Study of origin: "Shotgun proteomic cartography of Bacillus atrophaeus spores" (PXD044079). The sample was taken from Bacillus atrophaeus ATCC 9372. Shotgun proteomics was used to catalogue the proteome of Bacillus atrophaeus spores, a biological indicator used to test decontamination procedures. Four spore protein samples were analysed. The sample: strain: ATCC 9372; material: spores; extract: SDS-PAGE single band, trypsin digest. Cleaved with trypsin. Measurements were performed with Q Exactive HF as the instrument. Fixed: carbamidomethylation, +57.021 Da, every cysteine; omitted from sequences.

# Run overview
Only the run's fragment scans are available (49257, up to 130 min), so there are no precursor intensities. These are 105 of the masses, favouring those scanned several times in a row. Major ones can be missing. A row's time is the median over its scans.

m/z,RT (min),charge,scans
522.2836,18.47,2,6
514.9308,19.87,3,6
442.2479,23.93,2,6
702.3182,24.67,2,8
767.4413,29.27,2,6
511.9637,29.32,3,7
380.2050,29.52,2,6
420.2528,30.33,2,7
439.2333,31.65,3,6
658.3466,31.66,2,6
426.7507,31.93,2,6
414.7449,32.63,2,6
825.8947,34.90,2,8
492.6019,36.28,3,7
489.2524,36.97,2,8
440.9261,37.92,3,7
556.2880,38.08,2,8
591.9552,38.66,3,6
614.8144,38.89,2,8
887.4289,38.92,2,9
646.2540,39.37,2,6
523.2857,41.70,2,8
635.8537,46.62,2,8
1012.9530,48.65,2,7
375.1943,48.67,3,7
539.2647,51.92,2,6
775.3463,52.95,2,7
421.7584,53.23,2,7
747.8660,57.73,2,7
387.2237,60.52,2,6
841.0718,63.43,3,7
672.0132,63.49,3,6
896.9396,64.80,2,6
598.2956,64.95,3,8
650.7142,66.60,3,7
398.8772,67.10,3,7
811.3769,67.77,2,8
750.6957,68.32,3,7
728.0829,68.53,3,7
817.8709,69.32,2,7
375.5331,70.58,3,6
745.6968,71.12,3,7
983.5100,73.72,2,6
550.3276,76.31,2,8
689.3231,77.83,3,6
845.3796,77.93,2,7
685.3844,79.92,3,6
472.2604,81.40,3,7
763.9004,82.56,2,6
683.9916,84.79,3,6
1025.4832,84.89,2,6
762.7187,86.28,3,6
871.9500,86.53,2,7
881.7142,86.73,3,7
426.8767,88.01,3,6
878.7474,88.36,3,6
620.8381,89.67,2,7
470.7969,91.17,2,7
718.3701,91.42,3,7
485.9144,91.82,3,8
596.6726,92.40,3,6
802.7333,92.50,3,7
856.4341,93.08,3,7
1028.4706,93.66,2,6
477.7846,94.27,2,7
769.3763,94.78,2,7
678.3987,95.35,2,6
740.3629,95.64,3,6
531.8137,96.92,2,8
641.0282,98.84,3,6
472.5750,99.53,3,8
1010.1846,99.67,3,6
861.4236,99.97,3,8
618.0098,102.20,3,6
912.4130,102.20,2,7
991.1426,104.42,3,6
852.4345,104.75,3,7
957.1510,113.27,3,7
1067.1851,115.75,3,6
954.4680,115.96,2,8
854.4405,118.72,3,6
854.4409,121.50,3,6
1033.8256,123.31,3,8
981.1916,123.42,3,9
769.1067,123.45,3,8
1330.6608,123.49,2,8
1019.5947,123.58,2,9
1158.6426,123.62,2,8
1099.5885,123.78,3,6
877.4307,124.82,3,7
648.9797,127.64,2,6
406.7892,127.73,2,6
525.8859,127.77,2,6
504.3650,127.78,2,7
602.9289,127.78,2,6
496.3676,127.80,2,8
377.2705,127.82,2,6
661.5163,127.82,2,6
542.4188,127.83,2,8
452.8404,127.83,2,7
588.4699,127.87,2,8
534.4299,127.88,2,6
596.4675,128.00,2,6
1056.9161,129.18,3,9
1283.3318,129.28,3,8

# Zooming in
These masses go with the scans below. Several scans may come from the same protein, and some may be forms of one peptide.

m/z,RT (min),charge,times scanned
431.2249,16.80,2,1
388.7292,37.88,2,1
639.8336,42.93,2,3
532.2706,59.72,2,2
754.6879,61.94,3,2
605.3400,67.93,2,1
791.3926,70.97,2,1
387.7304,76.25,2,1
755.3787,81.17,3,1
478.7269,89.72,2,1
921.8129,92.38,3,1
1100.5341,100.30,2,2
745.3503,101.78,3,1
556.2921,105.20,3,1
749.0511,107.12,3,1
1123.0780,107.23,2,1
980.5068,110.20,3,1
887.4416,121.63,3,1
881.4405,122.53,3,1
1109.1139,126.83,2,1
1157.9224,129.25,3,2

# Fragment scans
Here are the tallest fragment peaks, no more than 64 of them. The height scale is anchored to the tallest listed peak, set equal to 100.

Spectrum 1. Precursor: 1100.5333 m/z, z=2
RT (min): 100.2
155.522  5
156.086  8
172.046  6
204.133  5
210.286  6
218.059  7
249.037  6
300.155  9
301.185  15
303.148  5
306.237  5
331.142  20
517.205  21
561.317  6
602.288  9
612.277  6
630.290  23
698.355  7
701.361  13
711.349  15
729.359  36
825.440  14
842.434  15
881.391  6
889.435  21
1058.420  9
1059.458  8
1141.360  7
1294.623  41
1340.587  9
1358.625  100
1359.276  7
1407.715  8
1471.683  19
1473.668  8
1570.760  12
Peptide call: CGIGEIVIPENEPGSSIM[+15.9949]PGK (confident, 98%)
Explained peaks: y13 at 1358.625, b12-NH3 at 1294.623, b7 at 729.359, b6 at 630.290, b5 at 517.205, y9 at 889.435, b3 at 331.142, y14 at 1471.683, b8 at 842.434, y3 at 301.185, b7-H2O at 711.349, y9-CH4SO at 825.440, a7 at 701.361, y15 at 1570.760, int. IGE at 300.155, b2 at 218.059, b6-H2O at 612.277, y5 at 561.317, y2 at 204.133, a3 at 303.148

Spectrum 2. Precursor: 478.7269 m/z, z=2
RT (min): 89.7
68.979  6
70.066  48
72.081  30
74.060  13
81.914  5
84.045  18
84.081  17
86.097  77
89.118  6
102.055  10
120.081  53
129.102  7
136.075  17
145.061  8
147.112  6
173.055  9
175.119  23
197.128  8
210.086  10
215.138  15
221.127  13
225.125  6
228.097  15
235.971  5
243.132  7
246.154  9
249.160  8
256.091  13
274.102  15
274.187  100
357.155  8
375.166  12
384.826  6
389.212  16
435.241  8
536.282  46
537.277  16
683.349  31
Peptide call: DGTFFDVR (confident, 99%)
Explained peaks: y2 at 274.187, immonium F at 120.081, y4 at 536.282, y5 at 683.349, immonium V at 72.081, y1 at 175.119, y3 at 389.212, b3 at 274.102, b3-H2O at 256.091, immonium T at 74.060, b2 at 173.055, a2 at 145.061

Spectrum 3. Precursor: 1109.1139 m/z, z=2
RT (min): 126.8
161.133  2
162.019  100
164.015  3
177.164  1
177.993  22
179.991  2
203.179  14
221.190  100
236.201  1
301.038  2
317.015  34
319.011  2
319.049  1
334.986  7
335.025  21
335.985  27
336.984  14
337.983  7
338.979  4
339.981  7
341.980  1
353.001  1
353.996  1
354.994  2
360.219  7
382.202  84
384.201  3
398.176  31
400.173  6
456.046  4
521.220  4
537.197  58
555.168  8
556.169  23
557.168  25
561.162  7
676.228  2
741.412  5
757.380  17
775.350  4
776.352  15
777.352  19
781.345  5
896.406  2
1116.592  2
Peptide call: no confident match

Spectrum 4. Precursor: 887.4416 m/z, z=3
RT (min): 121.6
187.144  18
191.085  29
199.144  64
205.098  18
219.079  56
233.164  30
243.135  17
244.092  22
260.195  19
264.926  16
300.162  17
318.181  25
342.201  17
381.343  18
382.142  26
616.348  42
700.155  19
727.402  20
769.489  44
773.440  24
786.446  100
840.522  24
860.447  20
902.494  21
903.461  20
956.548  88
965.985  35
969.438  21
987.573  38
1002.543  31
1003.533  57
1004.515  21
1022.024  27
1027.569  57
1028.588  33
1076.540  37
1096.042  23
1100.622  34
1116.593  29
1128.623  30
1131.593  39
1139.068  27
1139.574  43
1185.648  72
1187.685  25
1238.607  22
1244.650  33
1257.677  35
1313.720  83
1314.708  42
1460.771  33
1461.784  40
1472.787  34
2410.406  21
Peptide call: M[+15.9949]AYSFLNDDIDIIEKELEQTVR as its M+2 isotope (leaning, 80%); M[+15.9949]AYSFLN[+0.9840]DDIDIIEKELEQTVR as its M+1 isotope (doubtful, 5%)
Explained peaks, taking the likeliest candidate: b2 at 219.079, y19++ isotope at 1139.574, y9 at 1131.593, y12 at 1472.787, y8 at 1002.543, a2 at 191.085, y19++ at 1139.068, y17++ at 1022.024, b3 at 382.142, y6-H2O at 727.402

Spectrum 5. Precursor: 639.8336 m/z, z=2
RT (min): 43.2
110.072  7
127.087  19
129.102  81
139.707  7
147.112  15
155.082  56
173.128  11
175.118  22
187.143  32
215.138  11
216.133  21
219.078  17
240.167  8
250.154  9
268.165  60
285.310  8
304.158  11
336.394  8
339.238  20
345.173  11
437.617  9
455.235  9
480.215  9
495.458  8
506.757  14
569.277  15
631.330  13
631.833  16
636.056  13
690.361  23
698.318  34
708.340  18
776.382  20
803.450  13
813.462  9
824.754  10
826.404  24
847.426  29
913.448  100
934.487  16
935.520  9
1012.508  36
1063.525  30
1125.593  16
Peptide call: SKEMILEATEK (confident, 99%)
Explained peaks: y1-H2O at 129.102, y9 at 1063.525, y6 at 690.361, b2 at 216.133, y8 at 934.487, p-NH3++ isotope at 631.833, y1 at 147.112, p-NH3++ at 631.330, y7 at 803.450, b3 at 345.173

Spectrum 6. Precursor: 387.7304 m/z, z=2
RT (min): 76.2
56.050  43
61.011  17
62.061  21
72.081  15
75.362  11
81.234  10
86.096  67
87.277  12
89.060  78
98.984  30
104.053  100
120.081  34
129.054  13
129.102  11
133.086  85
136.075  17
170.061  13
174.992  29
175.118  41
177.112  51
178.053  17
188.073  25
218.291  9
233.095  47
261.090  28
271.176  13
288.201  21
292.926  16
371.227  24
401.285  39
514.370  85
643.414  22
Peptide call: none found

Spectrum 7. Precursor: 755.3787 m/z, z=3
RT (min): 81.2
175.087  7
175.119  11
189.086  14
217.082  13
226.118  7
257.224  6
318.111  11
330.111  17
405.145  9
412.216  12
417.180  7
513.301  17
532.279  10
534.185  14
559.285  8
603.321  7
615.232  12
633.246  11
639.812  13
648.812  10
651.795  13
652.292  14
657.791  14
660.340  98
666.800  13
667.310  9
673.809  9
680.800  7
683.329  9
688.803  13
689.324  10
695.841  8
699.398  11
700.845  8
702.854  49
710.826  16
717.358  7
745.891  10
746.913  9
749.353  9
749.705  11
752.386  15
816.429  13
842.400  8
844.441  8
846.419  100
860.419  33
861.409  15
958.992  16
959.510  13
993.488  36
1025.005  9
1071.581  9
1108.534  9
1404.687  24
Peptide call: DTMGEVKVPADKFWGAQTQR (confident, 99%)
Explained peaks: y7 at 846.419, y6 at 660.340, y12++ at 702.854, y8 at 993.488, b8 at 860.419, y12 at 1404.687, b3-H2O at 330.111, y17++ at 958.992, y13++ at 752.386, a2 at 189.086, b5 at 534.185, b2 at 217.082, y14++ at 816.429, int. PADK at 412.216, b6-H2O at 615.232, b6 at 633.246, p-NH3+++ at 749.705, y1 at 175.119, int. MGE at 318.111, y4 at 532.279, b4 at 405.145, int. PADKF at 559.285, b8-H2O at 842.400, b13-H2O++ at 700.845, y5 at 603.321, int. MGEV at 417.180

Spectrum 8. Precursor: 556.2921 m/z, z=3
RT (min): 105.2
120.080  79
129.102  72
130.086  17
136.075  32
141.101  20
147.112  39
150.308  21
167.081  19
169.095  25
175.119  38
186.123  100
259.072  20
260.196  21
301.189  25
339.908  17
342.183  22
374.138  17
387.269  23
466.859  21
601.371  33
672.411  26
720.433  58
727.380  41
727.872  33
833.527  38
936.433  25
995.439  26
Peptide call: NVTRFDFDAPLMLK (fairly confident, 90%)
Explained peaks: a2 at 186.123, immonium F at 120.080, y1-H2O at 129.102, y12++ at 727.380, y1 at 147.112, y5 at 601.371, y6 at 672.411, b8 at 995.439, y5++ at 301.189, int. AP at 169.095, int. PLM at 342.183, y2 at 260.196, int. AP-CO at 141.101, y1-NH3 at 130.086

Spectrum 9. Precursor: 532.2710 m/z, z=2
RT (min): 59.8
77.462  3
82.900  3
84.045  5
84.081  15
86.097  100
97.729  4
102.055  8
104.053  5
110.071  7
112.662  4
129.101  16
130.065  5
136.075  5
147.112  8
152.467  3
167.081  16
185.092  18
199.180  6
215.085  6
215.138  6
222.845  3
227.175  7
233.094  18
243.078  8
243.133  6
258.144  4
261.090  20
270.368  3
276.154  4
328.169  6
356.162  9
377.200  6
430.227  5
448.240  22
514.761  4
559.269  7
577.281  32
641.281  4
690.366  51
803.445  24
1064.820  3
Against scan 5, this peptide measures about 215.13 Da lighter. Shared peaks include that scan's y1, y6 and y7.
Peptide call: EMILEATEK (confident, 99%)
Explained peaks: immonium L/I at 86.097, y6 at 690.366, y5 at 577.281, y7 at 803.445, y4 at 448.240, b2 at 261.090, a2 at 233.094, y1-H2O at 129.101, immonium K-NH3 at 84.081, b3-H2O at 356.162, y1 at 147.112, b2-H2O at 243.078, a1 at 102.055, y5-H2O at 559.269, int. IL at 227.175, int. LE at 243.133, int. LE-CO at 215.138, y3 at 377.200, int. IL-CO at 199.180, y4-H2O at 430.227, immonium E-H2O at 84.045, immonium M at 104.053, y2-H2O at 258.144, y2 at 276.154

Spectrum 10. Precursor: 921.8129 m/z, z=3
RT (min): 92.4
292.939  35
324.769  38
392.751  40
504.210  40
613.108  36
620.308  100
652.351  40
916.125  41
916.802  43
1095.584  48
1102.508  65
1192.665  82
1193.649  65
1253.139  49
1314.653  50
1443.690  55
Peptide call: KMEDAGLDIELVEQPVHKDDLAGLK (tentative, 60%)
Explained peaks: y11 at 1192.665, b10 at 1102.508, b13 at 1443.690, b12 at 1314.653, p-NH3+++ at 916.125, b4 at 504.210, y12-NH3++ at 652.351

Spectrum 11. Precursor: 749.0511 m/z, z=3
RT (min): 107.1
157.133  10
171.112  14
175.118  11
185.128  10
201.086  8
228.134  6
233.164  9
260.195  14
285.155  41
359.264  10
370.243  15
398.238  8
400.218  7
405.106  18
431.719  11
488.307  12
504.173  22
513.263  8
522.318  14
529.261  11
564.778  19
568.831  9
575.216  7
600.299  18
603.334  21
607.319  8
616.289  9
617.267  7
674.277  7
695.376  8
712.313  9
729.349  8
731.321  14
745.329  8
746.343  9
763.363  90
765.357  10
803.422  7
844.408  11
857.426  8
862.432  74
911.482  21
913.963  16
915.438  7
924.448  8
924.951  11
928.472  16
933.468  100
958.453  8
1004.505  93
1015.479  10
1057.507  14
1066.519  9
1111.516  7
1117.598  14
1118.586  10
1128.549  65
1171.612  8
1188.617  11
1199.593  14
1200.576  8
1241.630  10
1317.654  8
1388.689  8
Peptide call: LGNLDSEKAEAIAAVCDEVLK (confident, 99%)
Explained peaks: y8 at 933.468, y9 at 1004.505, y6 at 763.363, y7 at 862.432, b11 at 1128.549, b3 at 285.155, int. VCDE at 504.173, y5 at 603.334, b11++ at 564.778, int. CDE at 405.106, b6 at 600.299, b9 at 928.472, a4 at 370.243, y10 at 1117.598, b2 at 171.112, b10 at 1057.507, y2 at 260.195, y4 at 488.307, y7++ at 431.719, b10++ at 529.261, y11 at 1188.617, y17++ isotope at 924.951, int. AI at 185.128, int. AI-CO at 157.133, y3 at 359.264, b12 at 1241.630, y20++ at 1066.519, b7-NH3 at 712.313, y6-NH3 at 746.343, b4 at 398.238, b8 at 857.426, int. AE at 201.086, y17++ at 924.448, b5 at 513.263, y13 at 1388.689, y12 at 1317.654, y11-NH3 at 1171.612, int. KAEA at 400.218, b11-NH3 at 1111.516, y17-H2O++ at 915.438, int. NL at 228.134

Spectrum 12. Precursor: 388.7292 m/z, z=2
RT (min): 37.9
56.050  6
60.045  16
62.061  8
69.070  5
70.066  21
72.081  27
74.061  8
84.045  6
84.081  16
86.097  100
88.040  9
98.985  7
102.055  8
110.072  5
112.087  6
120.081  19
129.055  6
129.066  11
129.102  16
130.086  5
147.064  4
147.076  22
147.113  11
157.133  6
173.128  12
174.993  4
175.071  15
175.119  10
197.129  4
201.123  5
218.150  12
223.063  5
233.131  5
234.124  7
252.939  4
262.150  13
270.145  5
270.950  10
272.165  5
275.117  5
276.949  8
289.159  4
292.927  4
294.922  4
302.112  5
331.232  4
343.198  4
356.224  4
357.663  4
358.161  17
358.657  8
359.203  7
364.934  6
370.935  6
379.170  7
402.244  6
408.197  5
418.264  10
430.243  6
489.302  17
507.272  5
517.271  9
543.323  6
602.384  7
Peptide call: SSLASIAK (confident, 99%)
Explained peaks: immonium L/I at 86.097, a2 at 147.076, y5 at 489.302, immonium K-NH3 at 84.081, y1-H2O at 129.102, a1 at 60.045, b2 at 175.071, y2 at 218.150, y1 at 147.113, y4 at 418.264, y6 at 602.384, y1-NH3 at 130.086, b3-H2O at 270.145, y2-NH3 at 201.123, y3 at 331.232, int. ASIA at 343.198

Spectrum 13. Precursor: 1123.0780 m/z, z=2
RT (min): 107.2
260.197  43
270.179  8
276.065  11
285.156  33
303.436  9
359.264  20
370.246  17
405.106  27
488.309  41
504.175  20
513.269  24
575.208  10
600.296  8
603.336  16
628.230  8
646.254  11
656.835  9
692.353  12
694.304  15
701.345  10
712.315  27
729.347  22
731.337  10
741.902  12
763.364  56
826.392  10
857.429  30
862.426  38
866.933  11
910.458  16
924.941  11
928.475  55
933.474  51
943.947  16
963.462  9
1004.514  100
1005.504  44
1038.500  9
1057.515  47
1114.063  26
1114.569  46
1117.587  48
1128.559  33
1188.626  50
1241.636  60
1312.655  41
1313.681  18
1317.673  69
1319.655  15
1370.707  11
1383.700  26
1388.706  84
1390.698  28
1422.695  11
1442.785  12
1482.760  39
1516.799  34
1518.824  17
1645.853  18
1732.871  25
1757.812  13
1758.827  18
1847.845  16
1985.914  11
The same neutral mass as scan 11, in a different charge state and at about the same time. Shared peaks include scan 11's y6, y7, y8, y9, y10, y11, y12 and y13.
Peptide call: LGNLDSEKAEAIAAVCDEVLK (confident, 99%)
Explained peaks: y9 at 1004.514, y13 at 1388.706, y12 at 1317.673, b12 at 1241.636, y6 at 763.364, b9 at 928.475, y8 at 933.474, y11 at 1188.626, y10 at 1117.587, b10 at 1057.515, p-NH3++ at 1114.569, y2 at 260.197, b13 at 1312.655, y4 at 488.309, b15 at 1482.760, y7 at 862.426, y14 at 1516.799, b11 at 1128.559, b3 at 285.156, b8 at 857.429, b7-NH3 at 712.315, int. CDE at 405.106, b14 at 1383.700, p-H2O++ at 1114.063, y16 at 1732.871, b5 at 513.269, b7 at 729.347, int. VCDE at 504.175, y3 at 359.264, b17 isotope at 1758.827, y15 at 1645.853, y5 at 603.336, b9-H2O at 910.458, b18++ at 943.947, b17 at 1757.812, b14++ at 692.353, b15++ at 741.902, y13-H2O at 1370.707, int. CD at 276.065, b19 at 1985.914, y16++ at 866.933, a7 at 701.345, b13++ at 656.835, b6 at 600.296

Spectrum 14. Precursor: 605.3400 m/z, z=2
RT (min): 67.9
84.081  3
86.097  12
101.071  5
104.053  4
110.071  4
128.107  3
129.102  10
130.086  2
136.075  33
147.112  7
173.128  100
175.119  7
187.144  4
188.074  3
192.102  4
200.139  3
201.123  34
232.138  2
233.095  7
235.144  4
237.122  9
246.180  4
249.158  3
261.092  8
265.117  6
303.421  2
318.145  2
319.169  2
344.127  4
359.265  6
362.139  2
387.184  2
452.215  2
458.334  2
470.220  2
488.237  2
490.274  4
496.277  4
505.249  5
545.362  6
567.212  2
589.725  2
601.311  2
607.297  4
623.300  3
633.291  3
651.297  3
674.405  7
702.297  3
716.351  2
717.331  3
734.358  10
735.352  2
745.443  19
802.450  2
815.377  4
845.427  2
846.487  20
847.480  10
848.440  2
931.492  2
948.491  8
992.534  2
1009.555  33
Peptide call: TVYTAESVIVK (confident, 99%)
Explained peaks: a2 at 173.128, b2 at 201.123, immonium Y at 136.075, y9 at 1009.555, y8 at 846.487, y7 at 745.443, immonium L/I at 86.097, y1-H2O at 129.102, int. YT-CO at 237.122, y6 at 674.405, y1 at 147.112, y5 at 545.362, y3 at 359.265, int. YT at 265.117, y2 at 246.180, y9-H2O++ at 496.277, immonium K-NH3 at 84.081, int. AESV at 387.184, y1-NH3 at 130.086, y4 at 458.334, y9-NH3 at 992.534

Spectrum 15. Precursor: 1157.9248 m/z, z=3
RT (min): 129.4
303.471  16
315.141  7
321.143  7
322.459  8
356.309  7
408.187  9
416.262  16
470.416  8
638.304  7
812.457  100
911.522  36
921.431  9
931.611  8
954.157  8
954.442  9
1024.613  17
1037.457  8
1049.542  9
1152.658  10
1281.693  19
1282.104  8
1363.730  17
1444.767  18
Peptide call: SQSSNDTFPTAMHVAGVLAIYEQLVPALDQLR (tentative, 60%)
Explained peaks: y7 at 812.457, y8 at 911.522, y11 at 1281.693, y12 at 1444.767, y9 at 1024.613, y3 at 416.262, y10 at 1152.658

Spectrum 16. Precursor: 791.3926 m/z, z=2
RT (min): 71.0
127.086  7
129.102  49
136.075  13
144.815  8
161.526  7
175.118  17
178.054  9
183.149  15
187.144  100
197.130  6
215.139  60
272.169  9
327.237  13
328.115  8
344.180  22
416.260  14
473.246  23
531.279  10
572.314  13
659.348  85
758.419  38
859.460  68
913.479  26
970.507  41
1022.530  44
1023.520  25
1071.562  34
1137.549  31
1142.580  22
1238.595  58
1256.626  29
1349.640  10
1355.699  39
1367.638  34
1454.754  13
Peptide call: TLETDYTVSVNSPR (confident, 99%)
Explained peaks: a2 at 187.144, y6 at 659.348, y8 at 859.460, b2 at 215.139, y11 at 1238.595, y9 at 1022.530, y7 at 758.419, y12 at 1367.638, y10 at 1137.549, y4 at 473.246, b3 at 344.180, y1 at 175.118, y5 at 572.314, immonium Y at 136.075, y12-H2O at 1349.640, y2 at 272.169, b2-H2O at 197.130
Looks chimeric with: KVVNATGPWVDQLR [z=2] - b3 at 327.237, y3 at 416.260, y8 at 970.507, y9 at 1071.562, y11 at 1256.626, y12 at 1355.699

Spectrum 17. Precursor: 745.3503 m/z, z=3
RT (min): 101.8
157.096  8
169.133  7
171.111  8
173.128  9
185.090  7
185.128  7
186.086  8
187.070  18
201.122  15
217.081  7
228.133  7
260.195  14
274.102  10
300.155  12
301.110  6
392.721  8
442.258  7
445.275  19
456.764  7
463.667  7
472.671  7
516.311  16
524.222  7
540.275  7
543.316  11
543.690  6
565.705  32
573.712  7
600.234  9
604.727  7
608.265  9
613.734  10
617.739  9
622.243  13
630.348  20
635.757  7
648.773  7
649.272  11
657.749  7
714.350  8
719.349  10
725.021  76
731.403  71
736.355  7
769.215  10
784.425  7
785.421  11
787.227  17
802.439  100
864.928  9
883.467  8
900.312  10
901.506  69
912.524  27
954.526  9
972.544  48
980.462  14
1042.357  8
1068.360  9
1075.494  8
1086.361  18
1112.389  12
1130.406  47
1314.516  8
Peptide call: not identified

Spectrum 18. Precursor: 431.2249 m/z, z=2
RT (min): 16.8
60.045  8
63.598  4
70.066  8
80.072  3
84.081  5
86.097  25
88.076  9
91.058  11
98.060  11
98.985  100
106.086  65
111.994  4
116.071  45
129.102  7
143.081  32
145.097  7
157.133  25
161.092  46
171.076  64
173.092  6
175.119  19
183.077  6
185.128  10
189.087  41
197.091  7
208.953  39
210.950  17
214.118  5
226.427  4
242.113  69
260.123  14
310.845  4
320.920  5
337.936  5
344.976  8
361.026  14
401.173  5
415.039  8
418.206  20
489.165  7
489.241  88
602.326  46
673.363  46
Peptide call: STAIANER (confident, 99%)
Explained peaks: y4 at 489.241, b3-H2O at 242.113, b2-H2O at 171.076, y5 at 602.326, a2 at 161.092, y6 at 673.363, b2 at 189.087, int. AI-CO at 157.133, immonium L/I at 86.097, y3 at 418.206, y1 at 175.119, b3 at 260.123, int. AI at 185.128, a1 at 60.045, int. TA-CO at 145.097, int. TA at 173.092

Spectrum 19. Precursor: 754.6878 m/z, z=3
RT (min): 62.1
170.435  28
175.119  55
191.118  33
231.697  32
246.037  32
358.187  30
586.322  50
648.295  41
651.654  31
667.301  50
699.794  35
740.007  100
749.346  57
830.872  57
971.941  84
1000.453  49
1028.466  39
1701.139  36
Peptide call: unassigned

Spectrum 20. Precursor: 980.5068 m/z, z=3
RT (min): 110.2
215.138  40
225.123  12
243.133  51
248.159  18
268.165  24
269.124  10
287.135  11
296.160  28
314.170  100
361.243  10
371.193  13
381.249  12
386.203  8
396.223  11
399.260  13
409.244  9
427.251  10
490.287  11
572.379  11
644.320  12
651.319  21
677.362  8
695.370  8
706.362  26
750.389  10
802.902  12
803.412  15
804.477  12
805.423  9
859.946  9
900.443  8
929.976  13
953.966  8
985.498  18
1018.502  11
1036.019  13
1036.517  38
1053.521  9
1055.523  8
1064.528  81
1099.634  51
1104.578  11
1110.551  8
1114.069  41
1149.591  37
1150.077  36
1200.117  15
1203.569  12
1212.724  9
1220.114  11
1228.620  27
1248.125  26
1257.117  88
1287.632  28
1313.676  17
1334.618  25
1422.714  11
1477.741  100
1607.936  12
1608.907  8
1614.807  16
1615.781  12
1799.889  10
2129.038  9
Peptide call: ELAIGGTAVGTGINAHPEFGELVSEEITK (confident, 99%)
Explained peaks: b3 at 314.170, y13 at 1477.741, y25++ at 1257.117, y20++ at 1064.528, b2 at 243.133, y21++ at 1114.069, a2 at 215.138, y22++ at 1149.591, b3-H2O at 296.160, y24++ at 1228.620, y6 at 706.362, y25-H2O++ at 1248.125, y18++ at 985.498, y2 at 248.159, y26++ at 1313.676, y14 at 1614.807, y23++ at 1200.117, y19++ at 1036.019, a4 at 399.260, b2-H2O at 225.123, y4 at 490.287, y10 at 1104.578, y24-NH3++ at 1220.114, int. GGTA at 287.135, y16 at 1799.889, y3 at 361.243, b4 at 427.251, b4-H2O at 409.244, y7 at 805.423, int. TGIN at 386.203, y16++ at 900.443, b8-H2O at 695.370, y20-H2O++ at 1055.523
Looks chimeric with: KFQAGELDWAGMPLGQLPTESLPSLKK [z=3] - y5 at 572.379, y10 at 1099.634, y11 at 1212.724, b12 at 1334.618, y15 at 1607.936

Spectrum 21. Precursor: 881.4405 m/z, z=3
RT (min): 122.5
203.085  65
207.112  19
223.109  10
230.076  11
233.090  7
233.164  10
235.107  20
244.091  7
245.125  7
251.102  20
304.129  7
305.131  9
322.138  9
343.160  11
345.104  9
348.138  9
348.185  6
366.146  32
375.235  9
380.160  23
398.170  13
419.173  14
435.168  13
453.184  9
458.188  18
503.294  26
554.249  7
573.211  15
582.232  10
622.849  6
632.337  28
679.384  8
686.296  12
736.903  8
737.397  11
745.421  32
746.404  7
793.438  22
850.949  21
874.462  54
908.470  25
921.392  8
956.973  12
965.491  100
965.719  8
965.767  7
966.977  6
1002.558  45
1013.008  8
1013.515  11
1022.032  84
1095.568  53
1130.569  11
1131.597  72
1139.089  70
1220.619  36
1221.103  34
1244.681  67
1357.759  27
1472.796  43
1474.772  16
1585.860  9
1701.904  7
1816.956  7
Peptide call: MAYSFLNDDIDIIEKELEQTVR (confident, 99%)
Explained peaks: y16++ at 965.491, y17++ at 1022.032, y9 at 1131.597, y19++ at 1139.089, y10 at 1244.681, b2 at 203.085, y7 at 874.462, y18++ at 1095.568, y8 at 1002.558, y12 at 1472.796, y20++ at 1220.619, y6 at 745.421, b3 at 366.146, y5 at 632.337, y11 at 1357.759, y4 at 503.294, y15++ at 908.470, int. YSF-H2O at 380.160, y13++ at 793.438, y14++ at 850.949, int. YS at 251.102, int. AY at 235.107, int. AY-CO at 207.112, int. LNDD at 458.188, int. YSF at 398.170, b4-H2O at 435.168, y16-NH3++ at 956.973, int. ND at 230.076, y17-NH3++ at 1013.515, y19-NH3++ at 1130.569, int. LND at 343.160, b5-H2O at 582.232, int. YS-CO at 223.109, y3 at 375.235, b3-H2O at 348.138, int. NDD at 345.104, y13 at 1585.860, int. AYS at 322.138, b4 at 453.184, y11++ at 679.384, y12++ at 736.903, int. YS-H2O at 233.090, int. AYS-H2O at 304.129, y10++ at 622.849

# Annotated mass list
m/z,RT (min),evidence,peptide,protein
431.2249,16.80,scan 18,STAIANER,fumC
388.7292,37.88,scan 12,SSLASIAK,Heptaprenyl diphosphate synthase component II (A0ABM5LY11)
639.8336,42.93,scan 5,SKEMILEATEK,fumC
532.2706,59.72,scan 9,EMILEATEK,fumC
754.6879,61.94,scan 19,unknown,-
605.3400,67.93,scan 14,TVYTAESVIVK,Dipeptide epimerase (A0ABN3Z702)
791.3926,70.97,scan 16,TLETDYTVSVNSPR,Dipeptide epimerase (A0ABN3Z702)
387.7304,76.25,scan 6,unknown,-
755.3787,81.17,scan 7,DTMGEVKVPADKFWGAQTQR,fumC
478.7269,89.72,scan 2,DGTFFDVR,mtnD
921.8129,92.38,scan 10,KMEDAGLDIELVEQPVHKDDLAGLK (uncertain),"Dipeptide epimerase (A0ABN3Z702), if the peptide is right"
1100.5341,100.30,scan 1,CGIGEIVIPENEPGSSIM[+15.9949]PGK,fumC
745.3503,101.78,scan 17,unknown,-
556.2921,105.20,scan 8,NVTRFDFDAPLMLK,Dipeptide epimerase (A0ABN3Z702)
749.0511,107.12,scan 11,LGNLDSEKAEAIAAVCDEVLK,fumC
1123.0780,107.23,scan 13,LGNLDSEKAEAIAAVCDEVLK,fumC
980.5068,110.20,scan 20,ELAIGGTAVGTGINAHPEFGELVSEEITK,fumC
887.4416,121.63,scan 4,M[+15.9949]AYSFLNDDIDIIEKELEQTVR as its M+2 isotope (uncertain),Heptaprenyl diphosphate synthase component II (A0ABM5LY11)
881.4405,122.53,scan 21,MAYSFLNDDIDIIEKELEQTVR,Heptaprenyl diphosphate synthase component II (A0ABM5LY11)
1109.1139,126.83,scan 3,unknown,-
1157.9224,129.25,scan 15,SQSSNDTFPTAMHVAGVLAIYEQLVPALDQLR (uncertain),"fumC, if the peptide is right"

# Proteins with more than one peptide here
- Scans 1, 5, 7, 9, 11, 13, 18 and 20: 7 peptides of Fumarate hydratase class II (fumC, A0ABM5M0W0). These scans cover residues 8-27, 53-81, 209-219, 222-250 and 302-322 of its 462 residues. Scan 15 may belong here too.
- Scans 4, 12 and 21: 2 peptides of Heptaprenyl diphosphate synthase component II (BATR1942_09240, A0ABM5LY11). These scans cover residues 5-26 and 306-313 of its 320 residues.
- Scans 8, 14 and 16: 3 peptides of Dipeptide epimerase (BATR1942_04175, A0ABN3Z702). These scans cover residues 25-35, 129-142 and 316-329 of its 366 residues. Scan 10 may belong here too.